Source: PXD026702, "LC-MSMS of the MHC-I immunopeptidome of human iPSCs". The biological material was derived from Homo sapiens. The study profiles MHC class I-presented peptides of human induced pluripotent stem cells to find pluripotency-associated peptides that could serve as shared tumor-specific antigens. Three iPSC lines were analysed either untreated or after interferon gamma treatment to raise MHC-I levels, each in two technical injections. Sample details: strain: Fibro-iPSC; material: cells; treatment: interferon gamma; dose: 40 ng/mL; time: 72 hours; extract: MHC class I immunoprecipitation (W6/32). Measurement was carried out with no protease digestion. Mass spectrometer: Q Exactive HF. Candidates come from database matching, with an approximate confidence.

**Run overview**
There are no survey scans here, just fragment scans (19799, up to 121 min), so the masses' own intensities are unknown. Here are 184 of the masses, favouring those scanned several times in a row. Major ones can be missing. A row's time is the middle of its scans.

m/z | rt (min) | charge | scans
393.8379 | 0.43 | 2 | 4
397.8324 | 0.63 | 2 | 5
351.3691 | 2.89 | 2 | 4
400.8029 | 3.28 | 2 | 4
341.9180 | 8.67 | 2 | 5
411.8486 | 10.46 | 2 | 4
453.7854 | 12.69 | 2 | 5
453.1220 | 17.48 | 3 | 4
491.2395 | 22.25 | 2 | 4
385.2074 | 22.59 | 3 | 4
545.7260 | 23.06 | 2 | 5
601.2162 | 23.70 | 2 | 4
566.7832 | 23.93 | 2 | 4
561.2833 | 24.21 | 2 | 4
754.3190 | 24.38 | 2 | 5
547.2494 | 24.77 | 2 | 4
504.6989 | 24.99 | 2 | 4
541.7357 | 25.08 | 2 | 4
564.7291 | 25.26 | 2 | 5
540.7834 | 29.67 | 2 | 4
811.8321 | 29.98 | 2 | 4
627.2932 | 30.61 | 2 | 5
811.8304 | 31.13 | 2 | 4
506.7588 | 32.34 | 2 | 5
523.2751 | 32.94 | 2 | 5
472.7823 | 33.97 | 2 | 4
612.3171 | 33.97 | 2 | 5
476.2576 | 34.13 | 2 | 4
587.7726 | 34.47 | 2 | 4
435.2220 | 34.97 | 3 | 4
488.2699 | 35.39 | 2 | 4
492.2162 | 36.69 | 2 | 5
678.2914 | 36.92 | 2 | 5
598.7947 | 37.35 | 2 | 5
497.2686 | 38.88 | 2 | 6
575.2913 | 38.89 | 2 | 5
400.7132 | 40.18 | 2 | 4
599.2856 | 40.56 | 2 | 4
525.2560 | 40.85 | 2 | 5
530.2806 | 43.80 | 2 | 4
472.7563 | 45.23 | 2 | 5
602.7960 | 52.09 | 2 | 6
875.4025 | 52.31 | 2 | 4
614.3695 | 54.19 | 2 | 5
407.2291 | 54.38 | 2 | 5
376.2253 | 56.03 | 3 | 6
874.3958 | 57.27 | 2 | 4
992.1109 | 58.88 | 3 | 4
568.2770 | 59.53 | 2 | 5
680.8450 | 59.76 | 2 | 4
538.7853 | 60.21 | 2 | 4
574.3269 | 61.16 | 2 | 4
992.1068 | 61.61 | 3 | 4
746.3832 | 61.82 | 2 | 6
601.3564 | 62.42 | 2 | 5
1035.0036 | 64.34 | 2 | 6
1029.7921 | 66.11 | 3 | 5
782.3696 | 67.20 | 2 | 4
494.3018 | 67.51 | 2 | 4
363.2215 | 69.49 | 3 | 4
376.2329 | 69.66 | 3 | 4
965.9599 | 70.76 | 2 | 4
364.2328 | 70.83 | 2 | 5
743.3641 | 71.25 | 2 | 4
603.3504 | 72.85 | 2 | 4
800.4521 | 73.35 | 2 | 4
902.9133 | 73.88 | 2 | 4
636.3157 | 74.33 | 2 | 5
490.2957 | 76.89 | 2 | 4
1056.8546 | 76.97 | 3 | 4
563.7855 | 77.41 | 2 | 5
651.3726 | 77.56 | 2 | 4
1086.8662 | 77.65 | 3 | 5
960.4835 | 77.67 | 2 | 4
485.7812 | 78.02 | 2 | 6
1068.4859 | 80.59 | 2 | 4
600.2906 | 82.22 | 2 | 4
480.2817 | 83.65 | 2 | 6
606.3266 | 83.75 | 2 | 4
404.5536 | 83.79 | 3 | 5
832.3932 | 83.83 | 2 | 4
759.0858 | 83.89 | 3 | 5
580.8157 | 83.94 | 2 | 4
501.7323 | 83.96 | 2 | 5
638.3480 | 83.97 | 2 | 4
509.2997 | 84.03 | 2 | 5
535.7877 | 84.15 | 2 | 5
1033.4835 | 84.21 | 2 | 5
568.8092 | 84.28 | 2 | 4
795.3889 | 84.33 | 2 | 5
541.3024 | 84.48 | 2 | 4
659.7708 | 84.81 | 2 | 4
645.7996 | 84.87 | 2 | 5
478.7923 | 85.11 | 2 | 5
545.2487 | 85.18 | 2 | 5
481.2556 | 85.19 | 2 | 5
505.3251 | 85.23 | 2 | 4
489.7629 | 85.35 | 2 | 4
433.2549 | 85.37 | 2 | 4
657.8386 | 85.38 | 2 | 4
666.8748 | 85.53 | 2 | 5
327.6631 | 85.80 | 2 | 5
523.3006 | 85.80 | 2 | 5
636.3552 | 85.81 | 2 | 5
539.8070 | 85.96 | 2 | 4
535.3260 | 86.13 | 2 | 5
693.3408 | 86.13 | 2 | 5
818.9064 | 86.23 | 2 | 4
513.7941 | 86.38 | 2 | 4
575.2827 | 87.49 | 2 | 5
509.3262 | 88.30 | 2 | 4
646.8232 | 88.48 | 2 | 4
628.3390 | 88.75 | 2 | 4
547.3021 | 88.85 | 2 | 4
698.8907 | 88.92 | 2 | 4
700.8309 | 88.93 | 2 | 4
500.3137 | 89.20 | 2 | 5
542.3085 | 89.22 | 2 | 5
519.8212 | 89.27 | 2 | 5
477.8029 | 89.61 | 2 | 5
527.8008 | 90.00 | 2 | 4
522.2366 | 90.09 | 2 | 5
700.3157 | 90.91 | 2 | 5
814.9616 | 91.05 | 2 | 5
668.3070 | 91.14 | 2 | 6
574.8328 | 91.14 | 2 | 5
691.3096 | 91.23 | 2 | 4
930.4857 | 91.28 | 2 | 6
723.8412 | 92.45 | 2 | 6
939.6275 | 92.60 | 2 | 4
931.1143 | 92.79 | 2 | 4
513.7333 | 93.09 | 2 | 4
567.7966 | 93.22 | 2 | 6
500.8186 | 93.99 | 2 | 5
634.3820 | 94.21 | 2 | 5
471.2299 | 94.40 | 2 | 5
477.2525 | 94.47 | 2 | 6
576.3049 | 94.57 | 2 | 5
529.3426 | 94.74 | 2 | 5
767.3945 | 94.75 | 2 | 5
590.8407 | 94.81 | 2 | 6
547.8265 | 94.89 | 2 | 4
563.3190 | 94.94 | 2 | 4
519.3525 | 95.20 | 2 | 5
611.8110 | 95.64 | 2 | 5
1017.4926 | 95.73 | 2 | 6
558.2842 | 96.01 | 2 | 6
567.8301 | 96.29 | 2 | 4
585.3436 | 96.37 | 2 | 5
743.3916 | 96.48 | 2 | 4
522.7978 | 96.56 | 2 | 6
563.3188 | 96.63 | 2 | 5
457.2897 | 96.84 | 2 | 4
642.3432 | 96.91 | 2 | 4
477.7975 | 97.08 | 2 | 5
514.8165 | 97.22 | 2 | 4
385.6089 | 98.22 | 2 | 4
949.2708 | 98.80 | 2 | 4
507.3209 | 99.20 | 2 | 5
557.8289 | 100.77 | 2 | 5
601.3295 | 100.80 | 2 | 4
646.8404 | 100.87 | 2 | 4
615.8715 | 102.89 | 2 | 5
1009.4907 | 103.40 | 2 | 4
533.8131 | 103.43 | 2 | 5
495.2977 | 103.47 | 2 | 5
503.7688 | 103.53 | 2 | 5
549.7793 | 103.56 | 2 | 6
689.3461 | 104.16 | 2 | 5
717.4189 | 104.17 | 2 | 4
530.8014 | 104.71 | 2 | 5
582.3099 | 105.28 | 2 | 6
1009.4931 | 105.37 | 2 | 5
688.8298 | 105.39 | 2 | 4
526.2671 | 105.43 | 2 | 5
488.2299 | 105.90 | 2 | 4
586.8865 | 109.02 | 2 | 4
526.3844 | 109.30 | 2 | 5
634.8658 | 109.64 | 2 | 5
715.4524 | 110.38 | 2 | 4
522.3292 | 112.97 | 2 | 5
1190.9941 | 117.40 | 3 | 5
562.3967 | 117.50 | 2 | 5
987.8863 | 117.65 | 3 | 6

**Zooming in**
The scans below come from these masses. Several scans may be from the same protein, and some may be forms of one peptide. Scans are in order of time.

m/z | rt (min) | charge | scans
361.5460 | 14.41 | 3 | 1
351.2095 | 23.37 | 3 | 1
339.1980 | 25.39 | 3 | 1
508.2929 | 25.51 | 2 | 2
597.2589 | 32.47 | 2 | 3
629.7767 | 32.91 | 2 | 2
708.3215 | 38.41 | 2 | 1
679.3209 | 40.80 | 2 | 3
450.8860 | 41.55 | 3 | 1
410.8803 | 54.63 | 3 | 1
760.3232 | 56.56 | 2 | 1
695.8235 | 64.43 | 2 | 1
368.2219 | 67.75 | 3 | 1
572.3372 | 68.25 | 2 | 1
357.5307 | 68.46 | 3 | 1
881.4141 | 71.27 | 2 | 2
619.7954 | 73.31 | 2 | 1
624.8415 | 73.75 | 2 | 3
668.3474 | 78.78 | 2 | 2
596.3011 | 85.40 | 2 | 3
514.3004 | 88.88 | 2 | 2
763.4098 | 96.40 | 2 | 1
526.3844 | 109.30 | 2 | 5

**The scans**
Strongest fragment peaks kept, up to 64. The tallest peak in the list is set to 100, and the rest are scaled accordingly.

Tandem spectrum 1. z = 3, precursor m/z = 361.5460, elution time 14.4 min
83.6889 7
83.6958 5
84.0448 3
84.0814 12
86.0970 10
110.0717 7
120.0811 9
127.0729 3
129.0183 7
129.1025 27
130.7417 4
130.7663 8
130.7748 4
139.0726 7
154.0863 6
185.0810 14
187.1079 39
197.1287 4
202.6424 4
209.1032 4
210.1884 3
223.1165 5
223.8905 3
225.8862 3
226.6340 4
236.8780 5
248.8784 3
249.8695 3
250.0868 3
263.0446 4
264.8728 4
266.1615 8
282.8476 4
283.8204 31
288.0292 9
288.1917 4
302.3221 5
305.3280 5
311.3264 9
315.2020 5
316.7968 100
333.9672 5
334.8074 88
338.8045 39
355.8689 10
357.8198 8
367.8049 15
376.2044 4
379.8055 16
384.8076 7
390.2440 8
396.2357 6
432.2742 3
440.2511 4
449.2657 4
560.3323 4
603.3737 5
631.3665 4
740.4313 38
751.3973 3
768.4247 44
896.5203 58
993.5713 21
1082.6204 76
Best candidate: RKFQAHKPA
Match confidence: highly likely
Alternative assignments: none close
From: Leydig cell tumor 10 kDa protein homolog (C19orf53, Q9UNZ5)
Explained peaks: 84.0448 Imm-Q-NH3, 84.0814 Imm-K-NH3, 110.0717 Imm-H, 120.0811 Imm-F, 187.1079 y2, 226.6340 y4(2+), 315.2020 y3, 355.8689 p-NH3(3+), 376.2044 b6-NH3(2+), 432.2742 b3, 440.2511 b7-NH3(2+), 560.3323 b4, 603.3737 a5, 631.3665 b5, 740.4313 a6, 751.3973 b6-NH3, 768.4247 b6, 896.5203 b7, 993.5713 b8, 1082.6204 p

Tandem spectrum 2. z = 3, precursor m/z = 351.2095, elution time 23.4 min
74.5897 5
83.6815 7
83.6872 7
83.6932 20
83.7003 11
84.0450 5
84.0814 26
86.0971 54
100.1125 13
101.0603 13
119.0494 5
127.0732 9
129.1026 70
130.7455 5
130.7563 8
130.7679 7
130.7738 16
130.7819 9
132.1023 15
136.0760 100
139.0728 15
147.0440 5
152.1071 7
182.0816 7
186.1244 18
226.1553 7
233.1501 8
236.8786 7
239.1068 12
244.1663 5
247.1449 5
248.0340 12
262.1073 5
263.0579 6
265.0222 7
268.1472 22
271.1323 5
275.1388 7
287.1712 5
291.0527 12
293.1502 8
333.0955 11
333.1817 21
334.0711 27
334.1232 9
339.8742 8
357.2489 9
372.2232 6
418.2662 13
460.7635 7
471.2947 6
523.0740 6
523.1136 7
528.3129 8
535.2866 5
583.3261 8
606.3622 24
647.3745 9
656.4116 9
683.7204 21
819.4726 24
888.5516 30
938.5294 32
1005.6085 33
Best candidate: YKKDVGKTL
Match confidence: almost certain
Alternative assignments: none close
From: Activity-dependent neuroprotector homeobox protein (ADNP, Q9H2P0)
Explained peaks: 84.0814 Imm-K-NH3, 86.0971 Imm-L/I, 132.1023 y1, 136.0760 Imm-Y, 233.1501 y2, 268.1472 b4(2+), 275.1388 b2-NH3, 287.1712 internal GKT, 372.2232 internal KKD, 418.2662 y4, 460.7635 b8(2+), 471.2947 internal KKDV, 535.2866 b4, 819.4726 b7, 888.5516 y8

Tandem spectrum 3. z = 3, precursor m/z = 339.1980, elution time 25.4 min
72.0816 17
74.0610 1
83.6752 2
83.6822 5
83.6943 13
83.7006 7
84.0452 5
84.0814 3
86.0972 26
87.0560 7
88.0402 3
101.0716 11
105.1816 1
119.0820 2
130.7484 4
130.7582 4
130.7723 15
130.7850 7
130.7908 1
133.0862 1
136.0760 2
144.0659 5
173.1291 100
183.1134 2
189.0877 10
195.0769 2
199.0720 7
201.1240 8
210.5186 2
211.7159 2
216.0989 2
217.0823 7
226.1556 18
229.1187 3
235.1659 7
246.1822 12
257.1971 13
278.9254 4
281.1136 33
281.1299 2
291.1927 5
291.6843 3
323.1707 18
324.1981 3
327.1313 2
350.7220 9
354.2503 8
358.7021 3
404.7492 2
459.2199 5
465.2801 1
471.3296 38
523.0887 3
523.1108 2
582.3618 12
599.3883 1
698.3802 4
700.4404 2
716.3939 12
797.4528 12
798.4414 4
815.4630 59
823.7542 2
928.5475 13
Best candidate: SLDTQPKKV
Match confidence: almost certain
Alternative assignments: none close
From: Transcription factor E2-alpha (TCF3, P15923)
Explained peaks: 72.0816 Imm-V, 74.0610 Imm-T, 84.0452 Imm-Q-NH3, 84.0814 Imm-K-NH3, 86.0972 Imm-L/I, 88.0402 Imm-D, 101.0716 Imm-Q, 173.1291 a2, 183.1134 b2-H2O, 189.0877 internal DT-CO, 199.0720 internal DT-H2O, 201.1240 b2, 217.0823 internal DT, 226.1556 internal PK, 229.1187 internal LD, 246.1822 y2, 257.1971 internal KK, 291.6843 y5-NH3(2+), 350.7220 y6(2+), 354.2503 internal PKK, 471.3296 y4, 582.3618 y5-NH3, 599.3883 y5, 700.4404 y6, 797.4528 y7-H2O, 798.4414 y7-NH3, 815.4630 y7, 928.5475 y8

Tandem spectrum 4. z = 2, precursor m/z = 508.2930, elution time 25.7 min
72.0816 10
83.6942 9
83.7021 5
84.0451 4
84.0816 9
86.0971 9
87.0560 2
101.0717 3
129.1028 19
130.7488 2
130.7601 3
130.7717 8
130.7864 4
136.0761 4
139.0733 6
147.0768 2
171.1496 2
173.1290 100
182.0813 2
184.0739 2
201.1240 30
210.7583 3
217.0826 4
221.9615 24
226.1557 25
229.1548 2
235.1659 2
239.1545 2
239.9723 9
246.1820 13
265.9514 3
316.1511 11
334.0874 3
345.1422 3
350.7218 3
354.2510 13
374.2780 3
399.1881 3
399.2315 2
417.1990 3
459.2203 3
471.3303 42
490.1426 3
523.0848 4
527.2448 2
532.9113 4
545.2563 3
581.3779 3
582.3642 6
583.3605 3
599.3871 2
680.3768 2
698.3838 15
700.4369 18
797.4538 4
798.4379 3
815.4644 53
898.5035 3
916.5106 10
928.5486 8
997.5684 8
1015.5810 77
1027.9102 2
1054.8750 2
The same neutral mass as scan 3, in a different charge state and at about the same time. The peaks in common include that scan's b2, y2, y4, y5, y6, y6(2+), y7 and y8.
Best candidate: SLDTQPKKV
Match confidence: almost certain
Alternative assignments: none close
From: Transcription factor E2-alpha (TCF3, P15923)
Explained peaks: 72.0816 Imm-V, 84.0451 Imm-Q-NH3, 84.0816 Imm-K-NH3, 86.0971 Imm-L/I, 101.0717 Imm-Q, 173.1290 a2, 201.1240 b2, 217.0826 internal DT, 226.1557 internal PK, 229.1548 y2-NH3, 246.1820 y2, 316.1511 b3, 345.1422 internal DTQ, 350.7218 y6(2+), 354.2510 internal PKK, 374.2780 y3, 399.1881 b4-H2O, 399.2315 y7-H2O(2+), 417.1990 b4, 471.3303 y4, 527.2448 b5-H2O, 545.2563 b5, 582.3642 y5-NH3, 599.3871 y5, 700.4369 y6, 797.4538 y7-H2O, 798.4379 y7-NH3, 815.4644 y7, 898.5035 b8, 928.5486 y8, 1015.5810 p

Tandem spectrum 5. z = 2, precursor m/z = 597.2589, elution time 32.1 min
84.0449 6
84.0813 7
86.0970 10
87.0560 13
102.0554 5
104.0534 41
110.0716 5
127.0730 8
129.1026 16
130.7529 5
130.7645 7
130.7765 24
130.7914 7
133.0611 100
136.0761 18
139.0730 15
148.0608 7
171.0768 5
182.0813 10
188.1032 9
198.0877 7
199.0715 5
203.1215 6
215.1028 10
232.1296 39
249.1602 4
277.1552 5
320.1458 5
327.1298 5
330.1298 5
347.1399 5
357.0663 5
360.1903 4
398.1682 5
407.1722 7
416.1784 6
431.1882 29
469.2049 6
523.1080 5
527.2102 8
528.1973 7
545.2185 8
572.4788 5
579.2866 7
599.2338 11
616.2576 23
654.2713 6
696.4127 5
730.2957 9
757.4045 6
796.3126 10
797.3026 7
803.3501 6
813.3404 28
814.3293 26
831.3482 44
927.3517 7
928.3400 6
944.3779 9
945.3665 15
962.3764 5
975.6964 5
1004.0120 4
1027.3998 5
Best candidate: NTEEAANTMVN
Match confidence: almost certain
Alternative assignments: none close
From: Polypyrimidine tract-binding protein 1 (PTBP1, P26599)
Explained peaks: 84.0449 Imm-E-H2O, 87.0560 a1, 102.0554 Imm-E, 104.0534 Imm-M, 133.0611 y1, 188.1032 a2, 198.0877 b2-H2O, 199.0715 b2-NH3, 215.1028 y2-NH3, 232.1296 y2, 327.1298 b3-H2O, 330.1298 internal EEA, 347.1399 internal NTM, 527.2102 b5-H2O, 528.1973 b5-NH3, 545.2185 b5, 599.2338 b6-NH3, 616.2576 b6, 730.2957 b7, 803.3501 a8, 813.3404 b8-H2O, 814.3293 b8-NH3, 831.3482 b8, 944.3779 b9-H2O, 945.3665 b9-NH3, 962.3764 b9

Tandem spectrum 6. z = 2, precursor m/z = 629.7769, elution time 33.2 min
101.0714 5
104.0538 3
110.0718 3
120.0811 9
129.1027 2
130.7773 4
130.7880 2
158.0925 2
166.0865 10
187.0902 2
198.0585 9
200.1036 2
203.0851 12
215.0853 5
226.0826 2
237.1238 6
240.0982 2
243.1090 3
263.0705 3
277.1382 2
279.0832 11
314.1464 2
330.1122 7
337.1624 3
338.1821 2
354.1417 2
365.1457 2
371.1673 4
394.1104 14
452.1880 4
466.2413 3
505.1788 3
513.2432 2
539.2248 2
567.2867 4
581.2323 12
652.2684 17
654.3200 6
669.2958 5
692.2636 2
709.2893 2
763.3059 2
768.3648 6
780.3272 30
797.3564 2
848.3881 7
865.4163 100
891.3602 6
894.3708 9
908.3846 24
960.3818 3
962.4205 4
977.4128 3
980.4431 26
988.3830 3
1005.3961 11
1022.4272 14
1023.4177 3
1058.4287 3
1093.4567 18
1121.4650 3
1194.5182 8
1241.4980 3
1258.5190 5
Best candidate: AQHDEAQQNAF
Match confidence: almost certain
Alternative assignments: none close
From: Immunoglobulin G-binding protein A (spa, P38507, Staphylococcus aureus), a common contaminant
Explained peaks: 101.0714 Imm-Q, 110.0718 Imm-H, 120.0811 Imm-F, 166.0865 y1, 200.1036 b2, 237.1238 y2, 314.1464 internal QNA, 337.1624 b3, 371.1673 internal QQN, 452.1880 b4, 581.2323 b5, 652.2684 b6, 763.3059 b7-NH3, 780.3272 b7, 891.3602 b8-NH3, 908.3846 b8, 1005.3961 b9-NH3, 1022.4272 b9, 1093.4567 b10
Probable second peptide in the scan: MM(ox)DPNSTQRY/2 at m/z 629.76, with 279.0832 b2, 338.1821 y2, 394.1104 b3, 466.2413 y3, 567.2867 y4, 654.3200 y5, 768.3648 y6, 865.4163 y7, 980.4431 y8

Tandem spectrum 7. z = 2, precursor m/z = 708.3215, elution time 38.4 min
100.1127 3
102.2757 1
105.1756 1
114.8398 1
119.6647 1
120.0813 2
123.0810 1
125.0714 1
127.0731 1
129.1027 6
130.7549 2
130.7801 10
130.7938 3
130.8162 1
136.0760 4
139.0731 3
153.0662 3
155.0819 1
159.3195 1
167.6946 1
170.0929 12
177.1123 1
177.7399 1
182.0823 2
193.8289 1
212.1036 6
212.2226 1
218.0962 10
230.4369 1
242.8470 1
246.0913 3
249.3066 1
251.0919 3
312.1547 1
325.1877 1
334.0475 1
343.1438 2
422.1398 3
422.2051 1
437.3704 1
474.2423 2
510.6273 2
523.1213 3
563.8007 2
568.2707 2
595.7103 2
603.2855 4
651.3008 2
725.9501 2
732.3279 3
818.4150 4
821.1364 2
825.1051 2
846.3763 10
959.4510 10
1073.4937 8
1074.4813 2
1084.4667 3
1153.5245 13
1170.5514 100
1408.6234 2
Best candidate: NMPNLNEEQRNG
Match confidence: almost certain
Alternative assignments: none close
From: Immunoglobulin G-binding protein A (spa, P38507, Staphylococcus aureus), a common contaminant
Explained peaks: 212.1036 internal PN, 218.0962 a2, 246.0913 b2, 325.1877 internal PNL, 343.1438 b3, 474.2423 y4, 568.2707 internal PNLNE, 603.2855 y5, 651.3008 y11(2+), 732.3279 y6, 846.3763 y7, 959.4510 y8, 1073.4937 y9, 1153.5245 y10-NH3, 1170.5514 y10

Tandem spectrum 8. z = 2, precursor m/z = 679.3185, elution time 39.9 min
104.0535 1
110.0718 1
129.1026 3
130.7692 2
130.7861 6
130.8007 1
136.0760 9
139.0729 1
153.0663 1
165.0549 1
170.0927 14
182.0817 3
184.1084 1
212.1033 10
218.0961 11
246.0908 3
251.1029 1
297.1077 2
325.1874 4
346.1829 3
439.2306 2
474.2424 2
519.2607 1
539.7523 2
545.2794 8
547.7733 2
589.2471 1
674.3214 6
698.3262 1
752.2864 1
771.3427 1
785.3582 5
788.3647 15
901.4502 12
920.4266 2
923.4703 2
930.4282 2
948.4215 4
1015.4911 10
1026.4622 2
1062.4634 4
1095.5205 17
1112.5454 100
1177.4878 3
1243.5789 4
Relative to scan 7, the neutral mass is about 58.01 Da lighter. Recurring here: scan 7's b2. Shifted by that mass: that scan's y5 to 545.2794 (y4 here), y6 to 674.3214 (y5 here), y7 to 788.3647 (y6 here), y8 to 901.4502 (y7 here), y9 to 1015.4911 (y8 here).
Best candidate: NMPNLNEEQRN-(amid)
Match confidence: almost certain
Alternative assignments: none close
From: Immunoglobulin G-binding protein A (spa, P38507, Staphylococcus aureus), a common contaminant
Explained peaks: 104.0535 Imm-M, 184.1084 internal PN-CO, 212.1033 internal PN, 218.0961 a2, 246.0908 b2, 325.1874 internal PNL, 439.2306 internal PNLN, 545.2794 y4, 547.7733 y9-H2O(2+), 674.3214 y5, 771.3427 y6-NH3, 788.3647 y6, 901.4502 y7, 1015.4911 y8, 1095.5205 y9-NH3, 1112.5454 y9, 1243.5789 y10
Probable second peptide in the scan: YARYSGSYNDY/2 at m/z 679.79, with 182.0817 y1, 297.1077 y2, 698.3262 b6, 785.3582 b7, 948.4215 b8, 1062.4634 b9, 1177.4878 b10

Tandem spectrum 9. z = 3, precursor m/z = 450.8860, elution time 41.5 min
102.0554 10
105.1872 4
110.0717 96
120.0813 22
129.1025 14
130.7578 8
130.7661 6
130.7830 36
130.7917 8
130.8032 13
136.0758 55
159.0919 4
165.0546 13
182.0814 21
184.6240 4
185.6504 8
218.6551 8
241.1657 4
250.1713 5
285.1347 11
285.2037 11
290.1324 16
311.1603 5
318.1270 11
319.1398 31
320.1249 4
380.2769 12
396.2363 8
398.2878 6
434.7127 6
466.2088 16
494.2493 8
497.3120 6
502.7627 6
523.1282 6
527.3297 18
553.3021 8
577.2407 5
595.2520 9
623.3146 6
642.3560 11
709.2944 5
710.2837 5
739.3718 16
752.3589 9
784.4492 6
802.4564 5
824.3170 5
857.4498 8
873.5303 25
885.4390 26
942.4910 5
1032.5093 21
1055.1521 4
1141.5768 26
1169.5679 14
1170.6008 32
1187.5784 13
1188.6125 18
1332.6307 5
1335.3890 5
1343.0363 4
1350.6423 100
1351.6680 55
Best candidate: RKIEDNEFHY
Match confidence: almost certain
Alternative assignments: none close
From: Nardilysin (NRDC, O43847)
Explained peaks: 102.0554 Imm-E, 110.0717 Imm-H, 120.0813 Imm-F, 136.0758 Imm-Y, 182.0814 y1, 285.1347 internal FH, 285.2037 b2, 319.1398 y2, 380.2769 b3-H2O, 398.2878 b3, 434.7127 b7-NH3(2+), 466.2088 y3, 527.3297 b4, 577.2407 y4-H2O, 595.2520 y4, 642.3560 b5, 709.2944 y5, 739.3718 b6-NH3, 824.3170 y6, 857.4498 a7, 885.4390 b7, 1032.5093 b8, 1141.5768 a9, 1169.5679 b9, 1350.6423 p

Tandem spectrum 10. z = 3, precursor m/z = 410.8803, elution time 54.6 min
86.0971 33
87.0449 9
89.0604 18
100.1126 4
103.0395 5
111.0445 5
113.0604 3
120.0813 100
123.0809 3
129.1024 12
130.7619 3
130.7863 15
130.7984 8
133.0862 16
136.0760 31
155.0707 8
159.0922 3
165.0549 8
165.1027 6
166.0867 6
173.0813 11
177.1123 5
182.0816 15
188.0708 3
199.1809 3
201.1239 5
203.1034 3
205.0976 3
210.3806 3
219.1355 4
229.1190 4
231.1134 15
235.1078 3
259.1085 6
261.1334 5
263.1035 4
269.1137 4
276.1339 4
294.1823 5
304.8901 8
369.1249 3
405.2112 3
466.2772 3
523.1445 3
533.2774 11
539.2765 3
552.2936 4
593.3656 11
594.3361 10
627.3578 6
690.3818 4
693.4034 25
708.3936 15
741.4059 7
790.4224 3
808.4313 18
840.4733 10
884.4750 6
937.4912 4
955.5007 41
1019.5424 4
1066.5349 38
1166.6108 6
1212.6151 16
Best candidate: QFDVQRKYF
Match confidence: highly likely
Alternative assignments: none close
From: Nardilysin (NRDC, O43847)
Explained peaks: 120.0813 Imm-F, 136.0760 Imm-Y, 166.0867 y1, 259.1085 b2-NH3, 276.1339 b2, 533.2774 b8(2+), 741.4059 y5, 840.4733 y6, 884.4750 b7-H2O, 937.4912 y7-H2O, 955.5007 y7

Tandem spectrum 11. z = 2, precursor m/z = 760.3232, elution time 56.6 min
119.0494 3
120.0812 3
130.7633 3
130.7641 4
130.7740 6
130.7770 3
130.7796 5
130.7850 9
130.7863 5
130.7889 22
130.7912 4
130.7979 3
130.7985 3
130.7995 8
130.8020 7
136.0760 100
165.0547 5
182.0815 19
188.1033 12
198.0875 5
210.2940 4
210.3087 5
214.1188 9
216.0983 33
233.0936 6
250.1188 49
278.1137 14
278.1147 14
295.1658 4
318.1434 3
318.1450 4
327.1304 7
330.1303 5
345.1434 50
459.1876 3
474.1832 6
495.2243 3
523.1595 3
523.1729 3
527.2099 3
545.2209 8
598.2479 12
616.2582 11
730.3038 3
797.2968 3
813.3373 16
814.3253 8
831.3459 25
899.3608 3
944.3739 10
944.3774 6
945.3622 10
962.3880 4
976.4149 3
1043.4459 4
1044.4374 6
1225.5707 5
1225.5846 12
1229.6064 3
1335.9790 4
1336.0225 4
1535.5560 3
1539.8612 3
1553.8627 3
Against scan 5, the neutral mass is about 326.13 Da heavier. Recurring here: that scan's b5, b6, b7, b8 and b9. Shifted by that mass: scan 5's y1 to 459.1876 (y3 here).
Best candidate: NTEEAANTMVNYY
Match confidence: almost certain
Alternative assignments: none close
From: Polypyrimidine tract-binding protein 1 (PTBP1, P26599)
Explained peaks: 136.0760 Imm-Y, 182.0815 y1, 188.1033 a2, 198.0875 b2-H2O, 214.1188 internal VN, 216.0983 b2, 233.0936 internal TM, 250.1188 internal NY-CO, 278.1137 internal NY, 327.1304 b3-H2O, 330.1303 internal EEA, 345.1434 b3, 459.1876 y3, 474.1832 b4, 527.2099 b5-H2O, 545.2209 b5, 598.2479 b6-H2O, 616.2582 b6, 730.3038 b7, 813.3373 b8-H2O, 814.3253 b8-NH3, 831.3459 b8, 944.3774 b9-H2O, 945.3622 b9-NH3, 962.3880 b9, 1043.4459 b10-H2O, 1044.4374 b10-NH3

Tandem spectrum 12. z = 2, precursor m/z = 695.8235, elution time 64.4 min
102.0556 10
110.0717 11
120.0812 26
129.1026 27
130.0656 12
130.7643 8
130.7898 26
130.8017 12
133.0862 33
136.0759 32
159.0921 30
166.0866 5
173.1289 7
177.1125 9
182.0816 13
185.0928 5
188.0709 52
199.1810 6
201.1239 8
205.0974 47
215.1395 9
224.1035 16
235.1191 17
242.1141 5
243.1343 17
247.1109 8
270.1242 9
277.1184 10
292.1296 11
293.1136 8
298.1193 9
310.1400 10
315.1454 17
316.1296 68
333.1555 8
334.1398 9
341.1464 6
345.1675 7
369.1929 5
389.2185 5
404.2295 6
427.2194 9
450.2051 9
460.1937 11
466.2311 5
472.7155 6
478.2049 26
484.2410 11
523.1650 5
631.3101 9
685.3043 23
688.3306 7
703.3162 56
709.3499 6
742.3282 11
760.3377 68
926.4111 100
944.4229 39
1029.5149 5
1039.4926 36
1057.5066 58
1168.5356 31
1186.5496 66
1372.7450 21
Best candidate: HPQDPQGPSLEW
Match confidence: almost certain
Alternative assignments: none close
From: NADH dehydrogenase [ubiquinone] 1 alpha subcomplex subunit 3 (NDUFA3, O95167)
Explained peaks: 102.0556 Imm-E, 110.0717 Imm-H, 159.0921 Imm-W, 173.1289 internal SL-CO, 185.0928 internal PS, 201.1239 internal SL, 205.0974 y1, 215.1395 internal LE-CO, 224.1035 internal GPS-H2O, 235.1191 b2, 242.1141 internal GPS, 243.1343 internal LE, 316.1296 y2-H2O, 334.1398 y2, 341.1464 internal PQD, 345.1675 b3-H2O, 427.2194 internal PSLE, 460.1937 b4-H2O, 472.7155 b9(2+), 478.2049 b4, 631.3101 y5, 685.3043 b6-H2O, 688.3306 y6, 703.3162 b6, 742.3282 b7-H2O, 760.3377 b7, 926.4111 b9-H2O, 944.4229 b9, 1029.5149 a10, 1039.4926 b10-H2O, 1057.5066 b10, 1168.5356 b11-H2O, 1186.5496 b11

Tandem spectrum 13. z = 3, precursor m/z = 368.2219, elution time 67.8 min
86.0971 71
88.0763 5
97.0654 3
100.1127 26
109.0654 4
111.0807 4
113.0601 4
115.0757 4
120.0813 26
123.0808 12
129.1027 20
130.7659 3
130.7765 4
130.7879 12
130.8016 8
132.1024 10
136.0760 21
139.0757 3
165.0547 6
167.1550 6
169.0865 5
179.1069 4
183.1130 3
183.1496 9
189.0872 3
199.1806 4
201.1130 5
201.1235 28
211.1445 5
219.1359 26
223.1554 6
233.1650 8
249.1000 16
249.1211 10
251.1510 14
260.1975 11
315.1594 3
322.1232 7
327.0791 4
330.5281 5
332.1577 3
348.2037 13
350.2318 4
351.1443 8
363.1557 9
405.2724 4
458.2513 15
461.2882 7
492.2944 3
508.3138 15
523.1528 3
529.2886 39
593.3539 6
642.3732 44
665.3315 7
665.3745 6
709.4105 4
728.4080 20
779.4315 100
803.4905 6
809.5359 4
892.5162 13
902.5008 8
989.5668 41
Best candidate: LPLHIAPRW
Match confidence: almost certain
Alternative assignments: none close
From: E3 ubiquitin-protein ligase ZNRF1 (ZNRF1, Q8ND25)
Explained peaks: 86.0971 Imm-L/I, 183.1496 a2, 211.1445 b2, 223.1554 internal LH-CO, 251.1510 internal LH, 330.5281 y8(3+), 348.2037 internal PLH, 458.2513 y3, 461.2882 b4, 529.2886 y4, 642.3732 y5, 779.4315 y6, 892.5162 y7, 989.5668 y8

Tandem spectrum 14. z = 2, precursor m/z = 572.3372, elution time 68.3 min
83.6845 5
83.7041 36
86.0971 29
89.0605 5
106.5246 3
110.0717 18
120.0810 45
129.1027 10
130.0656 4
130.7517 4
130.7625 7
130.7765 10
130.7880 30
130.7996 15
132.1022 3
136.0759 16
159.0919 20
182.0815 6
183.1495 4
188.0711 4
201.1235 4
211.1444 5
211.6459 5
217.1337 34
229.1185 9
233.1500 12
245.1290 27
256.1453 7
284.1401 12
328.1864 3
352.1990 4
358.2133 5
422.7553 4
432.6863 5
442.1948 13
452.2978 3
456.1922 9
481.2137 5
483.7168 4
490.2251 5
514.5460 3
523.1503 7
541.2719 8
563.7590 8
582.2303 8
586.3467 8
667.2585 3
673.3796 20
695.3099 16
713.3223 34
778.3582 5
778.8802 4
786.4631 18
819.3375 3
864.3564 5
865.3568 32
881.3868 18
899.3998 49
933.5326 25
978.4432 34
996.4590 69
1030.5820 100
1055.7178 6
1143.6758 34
Best candidate: IPFISPKRW
Match confidence: almost certain
Alternative assignments: none close
From: B-cell receptor-associated protein 31 (BCAP31, P51572)
Explained peaks: 86.0971 Imm-L/I, 120.0810 Imm-F, 159.0919 Imm-W, 183.1495 a2, 211.1444 b2, 328.1864 y5-H2O(2+), 358.2133 b3, 586.3467 y4, 673.3796 y5, 786.4631 y6, 933.5326 y7, 1030.5820 y8, 1143.6758 p
Probable second peptide in the scan: FPWGDGNHTL/2 at m/z 572.26, with 132.1022 y1, 233.1500 y2, 245.1290 b2, 541.2719 y5, 713.3223 y7, 899.3998 y8, 996.4590 y9

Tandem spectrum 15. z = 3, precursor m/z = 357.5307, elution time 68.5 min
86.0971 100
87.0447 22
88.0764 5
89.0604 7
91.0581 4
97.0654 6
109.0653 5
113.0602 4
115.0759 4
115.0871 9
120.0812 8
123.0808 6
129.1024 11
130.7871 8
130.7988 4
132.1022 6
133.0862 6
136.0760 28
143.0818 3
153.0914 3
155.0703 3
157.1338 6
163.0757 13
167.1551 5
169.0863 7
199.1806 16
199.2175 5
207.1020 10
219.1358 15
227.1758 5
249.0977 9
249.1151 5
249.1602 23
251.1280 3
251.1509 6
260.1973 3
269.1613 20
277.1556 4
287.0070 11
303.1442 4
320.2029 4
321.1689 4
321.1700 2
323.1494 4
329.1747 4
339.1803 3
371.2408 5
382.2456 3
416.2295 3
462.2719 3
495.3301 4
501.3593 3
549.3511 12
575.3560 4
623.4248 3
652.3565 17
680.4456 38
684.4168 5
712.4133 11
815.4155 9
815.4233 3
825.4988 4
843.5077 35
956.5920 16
Best candidate: AAIYHVLHF
Match confidence: more likely than not
Alternative assignments: none close
From: Dolichyl-diphosphooligosaccharide--protein glycosyltransferase subunit STT3A (STT3A, P46977), if the peptide is right
Explained peaks: 86.0971 Imm-L/I, 115.0871 a2, 120.0812 Imm-F, 136.0760 Imm-Y, 143.0818 b2, 303.1442 y2, 416.2295 y3, 652.3565 y5, 815.4233 y6
Probable second peptide in the scan: ILYGKIIHL/3 at m/z 357.23, with 132.1022 y1, 227.1758 b2, 269.1613 y2, 382.2456 y3, 495.3301 y4, 575.3560 b5, 623.4248 y5, 680.4456 y6, 843.5077 y7, 956.5920 y8

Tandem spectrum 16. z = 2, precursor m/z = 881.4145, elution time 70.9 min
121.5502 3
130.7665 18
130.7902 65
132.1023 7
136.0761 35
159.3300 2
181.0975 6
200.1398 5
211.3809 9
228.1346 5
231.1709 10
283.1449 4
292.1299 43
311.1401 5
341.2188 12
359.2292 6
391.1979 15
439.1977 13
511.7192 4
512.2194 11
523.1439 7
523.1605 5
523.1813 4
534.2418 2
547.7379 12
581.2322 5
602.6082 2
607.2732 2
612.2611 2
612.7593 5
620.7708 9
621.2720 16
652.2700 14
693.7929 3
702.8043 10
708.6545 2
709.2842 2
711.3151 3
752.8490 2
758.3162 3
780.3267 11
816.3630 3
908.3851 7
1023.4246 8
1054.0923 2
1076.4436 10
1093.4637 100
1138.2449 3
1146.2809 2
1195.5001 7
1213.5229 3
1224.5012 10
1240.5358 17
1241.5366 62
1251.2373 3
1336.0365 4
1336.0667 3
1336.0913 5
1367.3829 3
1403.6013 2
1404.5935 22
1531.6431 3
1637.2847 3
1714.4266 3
Compared with scan 6, the neutral mass is about 503.28 Da heavier. Recurring here: scan 6's b5, b6, b7, b8 and b10.
Best candidate: AQHDEAQQNAFYQVL
Match confidence: almost certain
Alternative assignments: none close
From: Immunoglobulin G-binding protein A (spa, P38507, Staphylococcus aureus), a common contaminant
Explained peaks: 132.1023 y1, 136.0761 Imm-Y, 231.1709 y2, 341.2188 y3-H2O, 359.2292 y3, 391.1979 internal YQV, 439.1977 internal FYQ, 511.7192 b9(2+), 581.2322 b5, 612.2611 b11-NH3(2+), 620.7708 b11(2+), 652.2700 b6, 693.7929 b12-NH3(2+), 780.3267 b7, 908.3851 b8, 1076.4436 b10-NH3, 1093.4637 b10, 1240.5358 b11, 1403.6013 b12

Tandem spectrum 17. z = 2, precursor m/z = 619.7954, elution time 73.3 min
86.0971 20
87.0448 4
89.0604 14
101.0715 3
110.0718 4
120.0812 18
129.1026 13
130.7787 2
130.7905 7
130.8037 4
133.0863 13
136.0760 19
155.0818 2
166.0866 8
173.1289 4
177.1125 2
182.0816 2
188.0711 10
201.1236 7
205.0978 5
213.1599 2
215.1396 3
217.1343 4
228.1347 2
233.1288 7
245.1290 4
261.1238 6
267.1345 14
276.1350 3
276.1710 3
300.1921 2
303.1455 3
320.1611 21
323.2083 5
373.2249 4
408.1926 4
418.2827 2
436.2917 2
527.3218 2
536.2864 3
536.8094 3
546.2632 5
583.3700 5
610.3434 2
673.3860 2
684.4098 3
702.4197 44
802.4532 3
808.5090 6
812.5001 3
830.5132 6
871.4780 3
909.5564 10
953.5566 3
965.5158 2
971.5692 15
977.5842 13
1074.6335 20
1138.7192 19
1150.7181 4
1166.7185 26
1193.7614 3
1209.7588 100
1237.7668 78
Best candidate: unidentified
Several fragments fit a peptide of similar m/z: YPFKPPKITF/2 at m/z 619.35, with 166.0866 y1, 261.1238 b2, 267.1345 y2, 408.1926 b3, 536.2864 b4, 702.4197 y6, 830.5132 y7, 971.5692 b8, 977.5842 y8, 1074.6335 y9

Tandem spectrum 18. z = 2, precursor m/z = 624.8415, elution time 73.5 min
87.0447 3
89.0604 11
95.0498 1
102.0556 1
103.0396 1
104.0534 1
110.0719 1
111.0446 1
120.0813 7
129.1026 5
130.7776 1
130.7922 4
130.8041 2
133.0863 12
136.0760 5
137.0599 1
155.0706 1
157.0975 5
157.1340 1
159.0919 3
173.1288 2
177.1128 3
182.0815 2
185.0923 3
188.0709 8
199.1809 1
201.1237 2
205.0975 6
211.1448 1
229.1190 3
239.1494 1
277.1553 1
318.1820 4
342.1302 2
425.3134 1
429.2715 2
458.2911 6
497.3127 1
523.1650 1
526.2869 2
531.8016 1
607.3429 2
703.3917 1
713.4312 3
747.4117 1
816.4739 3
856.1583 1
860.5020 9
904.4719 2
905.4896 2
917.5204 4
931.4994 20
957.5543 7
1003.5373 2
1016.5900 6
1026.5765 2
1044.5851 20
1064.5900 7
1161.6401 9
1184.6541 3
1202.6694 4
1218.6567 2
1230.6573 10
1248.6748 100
Best candidate: SPFSRKLDLW
Match confidence: almost certain
Alternative assignments: none close
From: Neuroepithelial cell-transforming gene 1 protein (NET1, Q7Z628) (or a close relative)
Explained peaks: 120.0813 Imm-F, 157.0975 a2, 159.0919 Imm-W, 185.0923 b2, 205.0975 y1, 318.1820 y2, 703.3917 b6, 816.4739 b7, 917.5204 y7, 931.4994 b8, 1016.5900 a9, 1026.5765 b9-H2O, 1044.5851 b9, 1064.5900 y8, 1161.6401 y9, 1248.6748 p

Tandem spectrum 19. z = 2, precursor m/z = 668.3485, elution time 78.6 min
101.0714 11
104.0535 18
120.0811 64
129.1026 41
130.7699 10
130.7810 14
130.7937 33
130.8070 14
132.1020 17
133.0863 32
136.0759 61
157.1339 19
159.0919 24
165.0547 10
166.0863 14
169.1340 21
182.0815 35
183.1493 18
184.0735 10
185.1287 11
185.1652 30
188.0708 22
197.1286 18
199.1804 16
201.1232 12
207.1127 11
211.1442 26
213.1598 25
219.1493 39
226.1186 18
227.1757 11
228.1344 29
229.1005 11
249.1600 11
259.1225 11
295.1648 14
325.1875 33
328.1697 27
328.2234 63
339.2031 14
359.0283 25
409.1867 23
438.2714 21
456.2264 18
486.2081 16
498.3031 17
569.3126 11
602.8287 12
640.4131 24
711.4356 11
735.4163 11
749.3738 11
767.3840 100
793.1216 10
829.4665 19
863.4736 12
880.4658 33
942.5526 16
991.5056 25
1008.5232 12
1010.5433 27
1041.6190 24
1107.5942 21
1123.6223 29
Best candidate: MPVQLPLAHSGW
Match confidence: almost certain
Alternative assignments: none close
From: DNA-directed RNA polymerase III subunit RPC4 (POLR3D, P05423)
Explained peaks: 101.0714 Imm-Q, 104.0535 Imm-M, 159.0919 Imm-W, 229.1005 b2, 325.1875 internal PVQ, 328.1697 b3, 339.2031 internal QLP, 438.2714 internal PVQL, 456.2264 b4, 486.2081 y4, 569.3126 b5, 602.8287 y11(2+), 749.3738 y7-H2O, 767.3840 y7, 880.4658 y8, 991.5056 y9-NH3, 1008.5232 y9, 1107.5942 y10

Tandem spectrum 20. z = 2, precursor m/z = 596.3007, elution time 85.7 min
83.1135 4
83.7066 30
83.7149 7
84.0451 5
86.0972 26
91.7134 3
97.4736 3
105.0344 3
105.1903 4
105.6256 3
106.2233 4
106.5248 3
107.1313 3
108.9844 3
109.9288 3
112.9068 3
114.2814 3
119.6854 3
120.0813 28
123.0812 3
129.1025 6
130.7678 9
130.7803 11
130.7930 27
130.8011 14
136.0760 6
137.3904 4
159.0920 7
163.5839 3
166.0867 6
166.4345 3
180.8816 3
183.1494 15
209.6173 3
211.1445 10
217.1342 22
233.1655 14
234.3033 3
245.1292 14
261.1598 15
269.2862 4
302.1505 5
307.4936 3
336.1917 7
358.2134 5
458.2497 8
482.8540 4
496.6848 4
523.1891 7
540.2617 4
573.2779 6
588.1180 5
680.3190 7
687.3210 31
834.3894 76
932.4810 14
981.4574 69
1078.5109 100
Best candidate: LPFFNDRPW
Match confidence: almost certain
Alternative assignments: none close
From: Laminin subunit gamma-1 (LAMC1, P11047)
Explained peaks: 86.0972 Imm-L/I, 120.0813 Imm-F, 159.0920 Imm-W, 183.1494 a2, 211.1445 b2, 217.1342 internal PF-CO, 245.1292 internal PF, 302.1505 y2, 358.2134 b3, 458.2497 y3, 573.2779 y4, 687.3210 y5, 834.3894 y6, 981.4574 y7, 1078.5109 y8

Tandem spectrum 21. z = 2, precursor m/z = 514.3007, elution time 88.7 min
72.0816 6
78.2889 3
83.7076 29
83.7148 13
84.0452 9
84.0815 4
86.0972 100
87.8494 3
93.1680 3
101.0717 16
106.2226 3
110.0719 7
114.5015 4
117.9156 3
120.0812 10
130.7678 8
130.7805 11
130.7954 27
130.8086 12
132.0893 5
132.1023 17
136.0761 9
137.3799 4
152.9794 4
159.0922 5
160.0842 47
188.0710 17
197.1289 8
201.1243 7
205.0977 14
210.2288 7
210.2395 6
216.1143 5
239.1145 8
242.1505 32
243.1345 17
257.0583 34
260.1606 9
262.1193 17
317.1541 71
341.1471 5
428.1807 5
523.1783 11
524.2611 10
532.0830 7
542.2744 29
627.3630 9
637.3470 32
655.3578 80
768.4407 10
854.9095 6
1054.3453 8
Best candidate: HTVGFILQL
Match confidence: highly likely
Alternative assignments: none close
From: Nucleoporin NUP188 (NUP188, Q5SRE5)
Explained peaks: 72.0816 Imm-V, 84.0452 Imm-Q-NH3, 86.0972 Imm-L/I, 101.0717 Imm-Q, 110.0719 Imm-H, 120.0812 Imm-F, 132.1023 y1, 201.1243 internal TV, 205.0977 internal GF, 239.1145 b2, 242.1505 y2-H2O, 243.1345 y2-NH3, 260.1606 y2, 524.2611 b5-H2O, 542.2744 b5, 627.3630 a6, 637.3470 b6-H2O, 655.3578 b6, 768.4407 b7

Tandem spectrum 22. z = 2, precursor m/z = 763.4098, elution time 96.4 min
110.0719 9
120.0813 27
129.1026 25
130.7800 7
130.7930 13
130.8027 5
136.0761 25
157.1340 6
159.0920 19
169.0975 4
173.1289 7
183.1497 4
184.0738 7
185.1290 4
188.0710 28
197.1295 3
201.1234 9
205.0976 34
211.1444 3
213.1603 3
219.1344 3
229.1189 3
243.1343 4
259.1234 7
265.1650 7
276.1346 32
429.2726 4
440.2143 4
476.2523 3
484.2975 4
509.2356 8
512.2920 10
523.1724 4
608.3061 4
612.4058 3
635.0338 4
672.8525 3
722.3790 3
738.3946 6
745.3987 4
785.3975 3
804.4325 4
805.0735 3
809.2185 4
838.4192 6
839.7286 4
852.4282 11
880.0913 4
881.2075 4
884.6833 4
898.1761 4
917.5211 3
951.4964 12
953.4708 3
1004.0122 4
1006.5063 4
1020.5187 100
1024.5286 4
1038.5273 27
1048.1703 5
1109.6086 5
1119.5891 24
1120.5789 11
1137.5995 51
Best candidate: LPMGLPENVSVIAW
Match confidence: almost certain
Alternative assignments: none close
From: Phenylalanine--tRNA ligase alpha subunit (FARSA, Q9Y285)
Explained peaks: 157.1340 internal IA-CO, 159.0920 Imm-W, 183.1497 a2, 185.1290 internal IA, 205.0976 y1, 211.1444 b2, 213.1603 internal VI, 276.1346 y2, 440.2143 internal PENV, 484.2975 a5, 512.2920 b5, 738.3946 b7, 852.4282 b8, 951.4964 b9, 1020.5187 b10-H2O, 1038.5273 b10, 1109.6086 y10-H2O, 1119.5891 b11-H2O, 1120.5789 b11-NH3, 1137.5995 b11

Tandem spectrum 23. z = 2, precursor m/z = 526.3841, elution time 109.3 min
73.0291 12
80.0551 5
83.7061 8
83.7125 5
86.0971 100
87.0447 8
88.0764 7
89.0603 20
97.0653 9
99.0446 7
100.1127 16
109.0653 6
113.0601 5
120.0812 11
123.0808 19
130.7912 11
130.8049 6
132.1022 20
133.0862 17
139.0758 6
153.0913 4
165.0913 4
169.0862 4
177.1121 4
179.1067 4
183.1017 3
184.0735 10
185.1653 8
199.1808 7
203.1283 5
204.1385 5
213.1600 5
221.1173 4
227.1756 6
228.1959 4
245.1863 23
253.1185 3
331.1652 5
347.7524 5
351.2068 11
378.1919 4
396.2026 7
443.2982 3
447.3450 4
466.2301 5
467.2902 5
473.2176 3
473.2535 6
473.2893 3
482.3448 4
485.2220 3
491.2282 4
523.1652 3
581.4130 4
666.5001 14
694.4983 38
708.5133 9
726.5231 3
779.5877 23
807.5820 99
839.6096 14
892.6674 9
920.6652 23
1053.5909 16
Best candidate: VLLRVLILL
Match confidence: almost certain
Alternative assignments: none close
From: Disintegrin and metalloproteinase domain-containing protein 10 (ADAM10, O14672)
Explained peaks: 86.0971 Imm-L/I, 132.1022 y1, 185.1653 a2, 213.1600 b2, 227.1756 y2-H2O, 245.1863 y2, 347.7524 b6(2+), 482.3448 b4, 581.4130 b5, 666.5001 a6, 694.4983 b6, 726.5231 y6, 779.5877 a7, 807.5820 b7, 839.6096 y7, 892.6674 a8, 920.6652 b8

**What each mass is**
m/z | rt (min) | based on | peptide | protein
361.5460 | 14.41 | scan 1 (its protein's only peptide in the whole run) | RKFQAHKPA | C19orf53 (rests on one peptide)
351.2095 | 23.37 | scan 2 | YKKDVGKTL | ADNP
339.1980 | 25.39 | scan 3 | SLDTQPKKV | TCF3
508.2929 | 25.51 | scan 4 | SLDTQPKKV | TCF3
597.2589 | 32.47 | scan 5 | NTEEAANTMVN | PTBP1
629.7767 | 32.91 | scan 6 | AQHDEAQQNAF | spa of Staphylococcus aureus, a contaminant
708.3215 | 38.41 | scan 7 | NMPNLNEEQRNG | spa of Staphylococcus aureus, a contaminant
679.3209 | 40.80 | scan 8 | NMPNLNEEQRN-(amid) | spa of Staphylococcus aureus, a contaminant
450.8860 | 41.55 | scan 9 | RKIEDNEFHY | NRDC
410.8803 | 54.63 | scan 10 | QFDVQRKYF | NRDC
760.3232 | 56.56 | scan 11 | NTEEAANTMVNYY | PTBP1
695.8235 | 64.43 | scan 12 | HPQDPQGPSLEW | NDUFA3
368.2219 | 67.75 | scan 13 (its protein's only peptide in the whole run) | LPLHIAPRW | ZNRF1 (rests on one peptide)
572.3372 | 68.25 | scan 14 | IPFISPKRW | BCAP31
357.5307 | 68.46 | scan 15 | AAIYHVLHF (uncertain) | STT3A, if the peptide is right
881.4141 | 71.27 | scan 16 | AQHDEAQQNAFYQVL | spa of Staphylococcus aureus, a contaminant
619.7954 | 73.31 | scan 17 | not assigned | -
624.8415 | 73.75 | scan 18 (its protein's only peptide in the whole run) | SPFSRKLDLW | NET1 (or a close relative) (rests on one peptide)
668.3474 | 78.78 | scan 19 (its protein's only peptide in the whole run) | MPVQLPLAHSGW | POLR3D (rests on one peptide)
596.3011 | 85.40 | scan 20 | LPFFNDRPW | LAMC1
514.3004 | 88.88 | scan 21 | HTVGFILQL | NUP188
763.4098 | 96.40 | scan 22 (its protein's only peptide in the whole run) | LPMGLPENVSVIAW | FARSA (rests on one peptide)
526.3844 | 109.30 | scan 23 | VLLRVLILL | ADAM10

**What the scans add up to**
- Scans 5 and 11: 2 peptides of Polypyrimidine tract-binding protein 1 (PTBP1, P26599). These scans cover residues 102-114 of its 557 residues.
- Scans 6, 7, 8 and 16: 4 peptides of Immunoglobulin G-binding protein A (spa, P38507, Staphylococcus aureus), a common contaminant. These scans cover residues 37-51 and 113-124 of its 508 residues.
- Scans 9 and 10: 2 peptides of Nardilysin (NRDC, O43847). These scans cover residues 275-283 and 546-555 of its 1151 residues.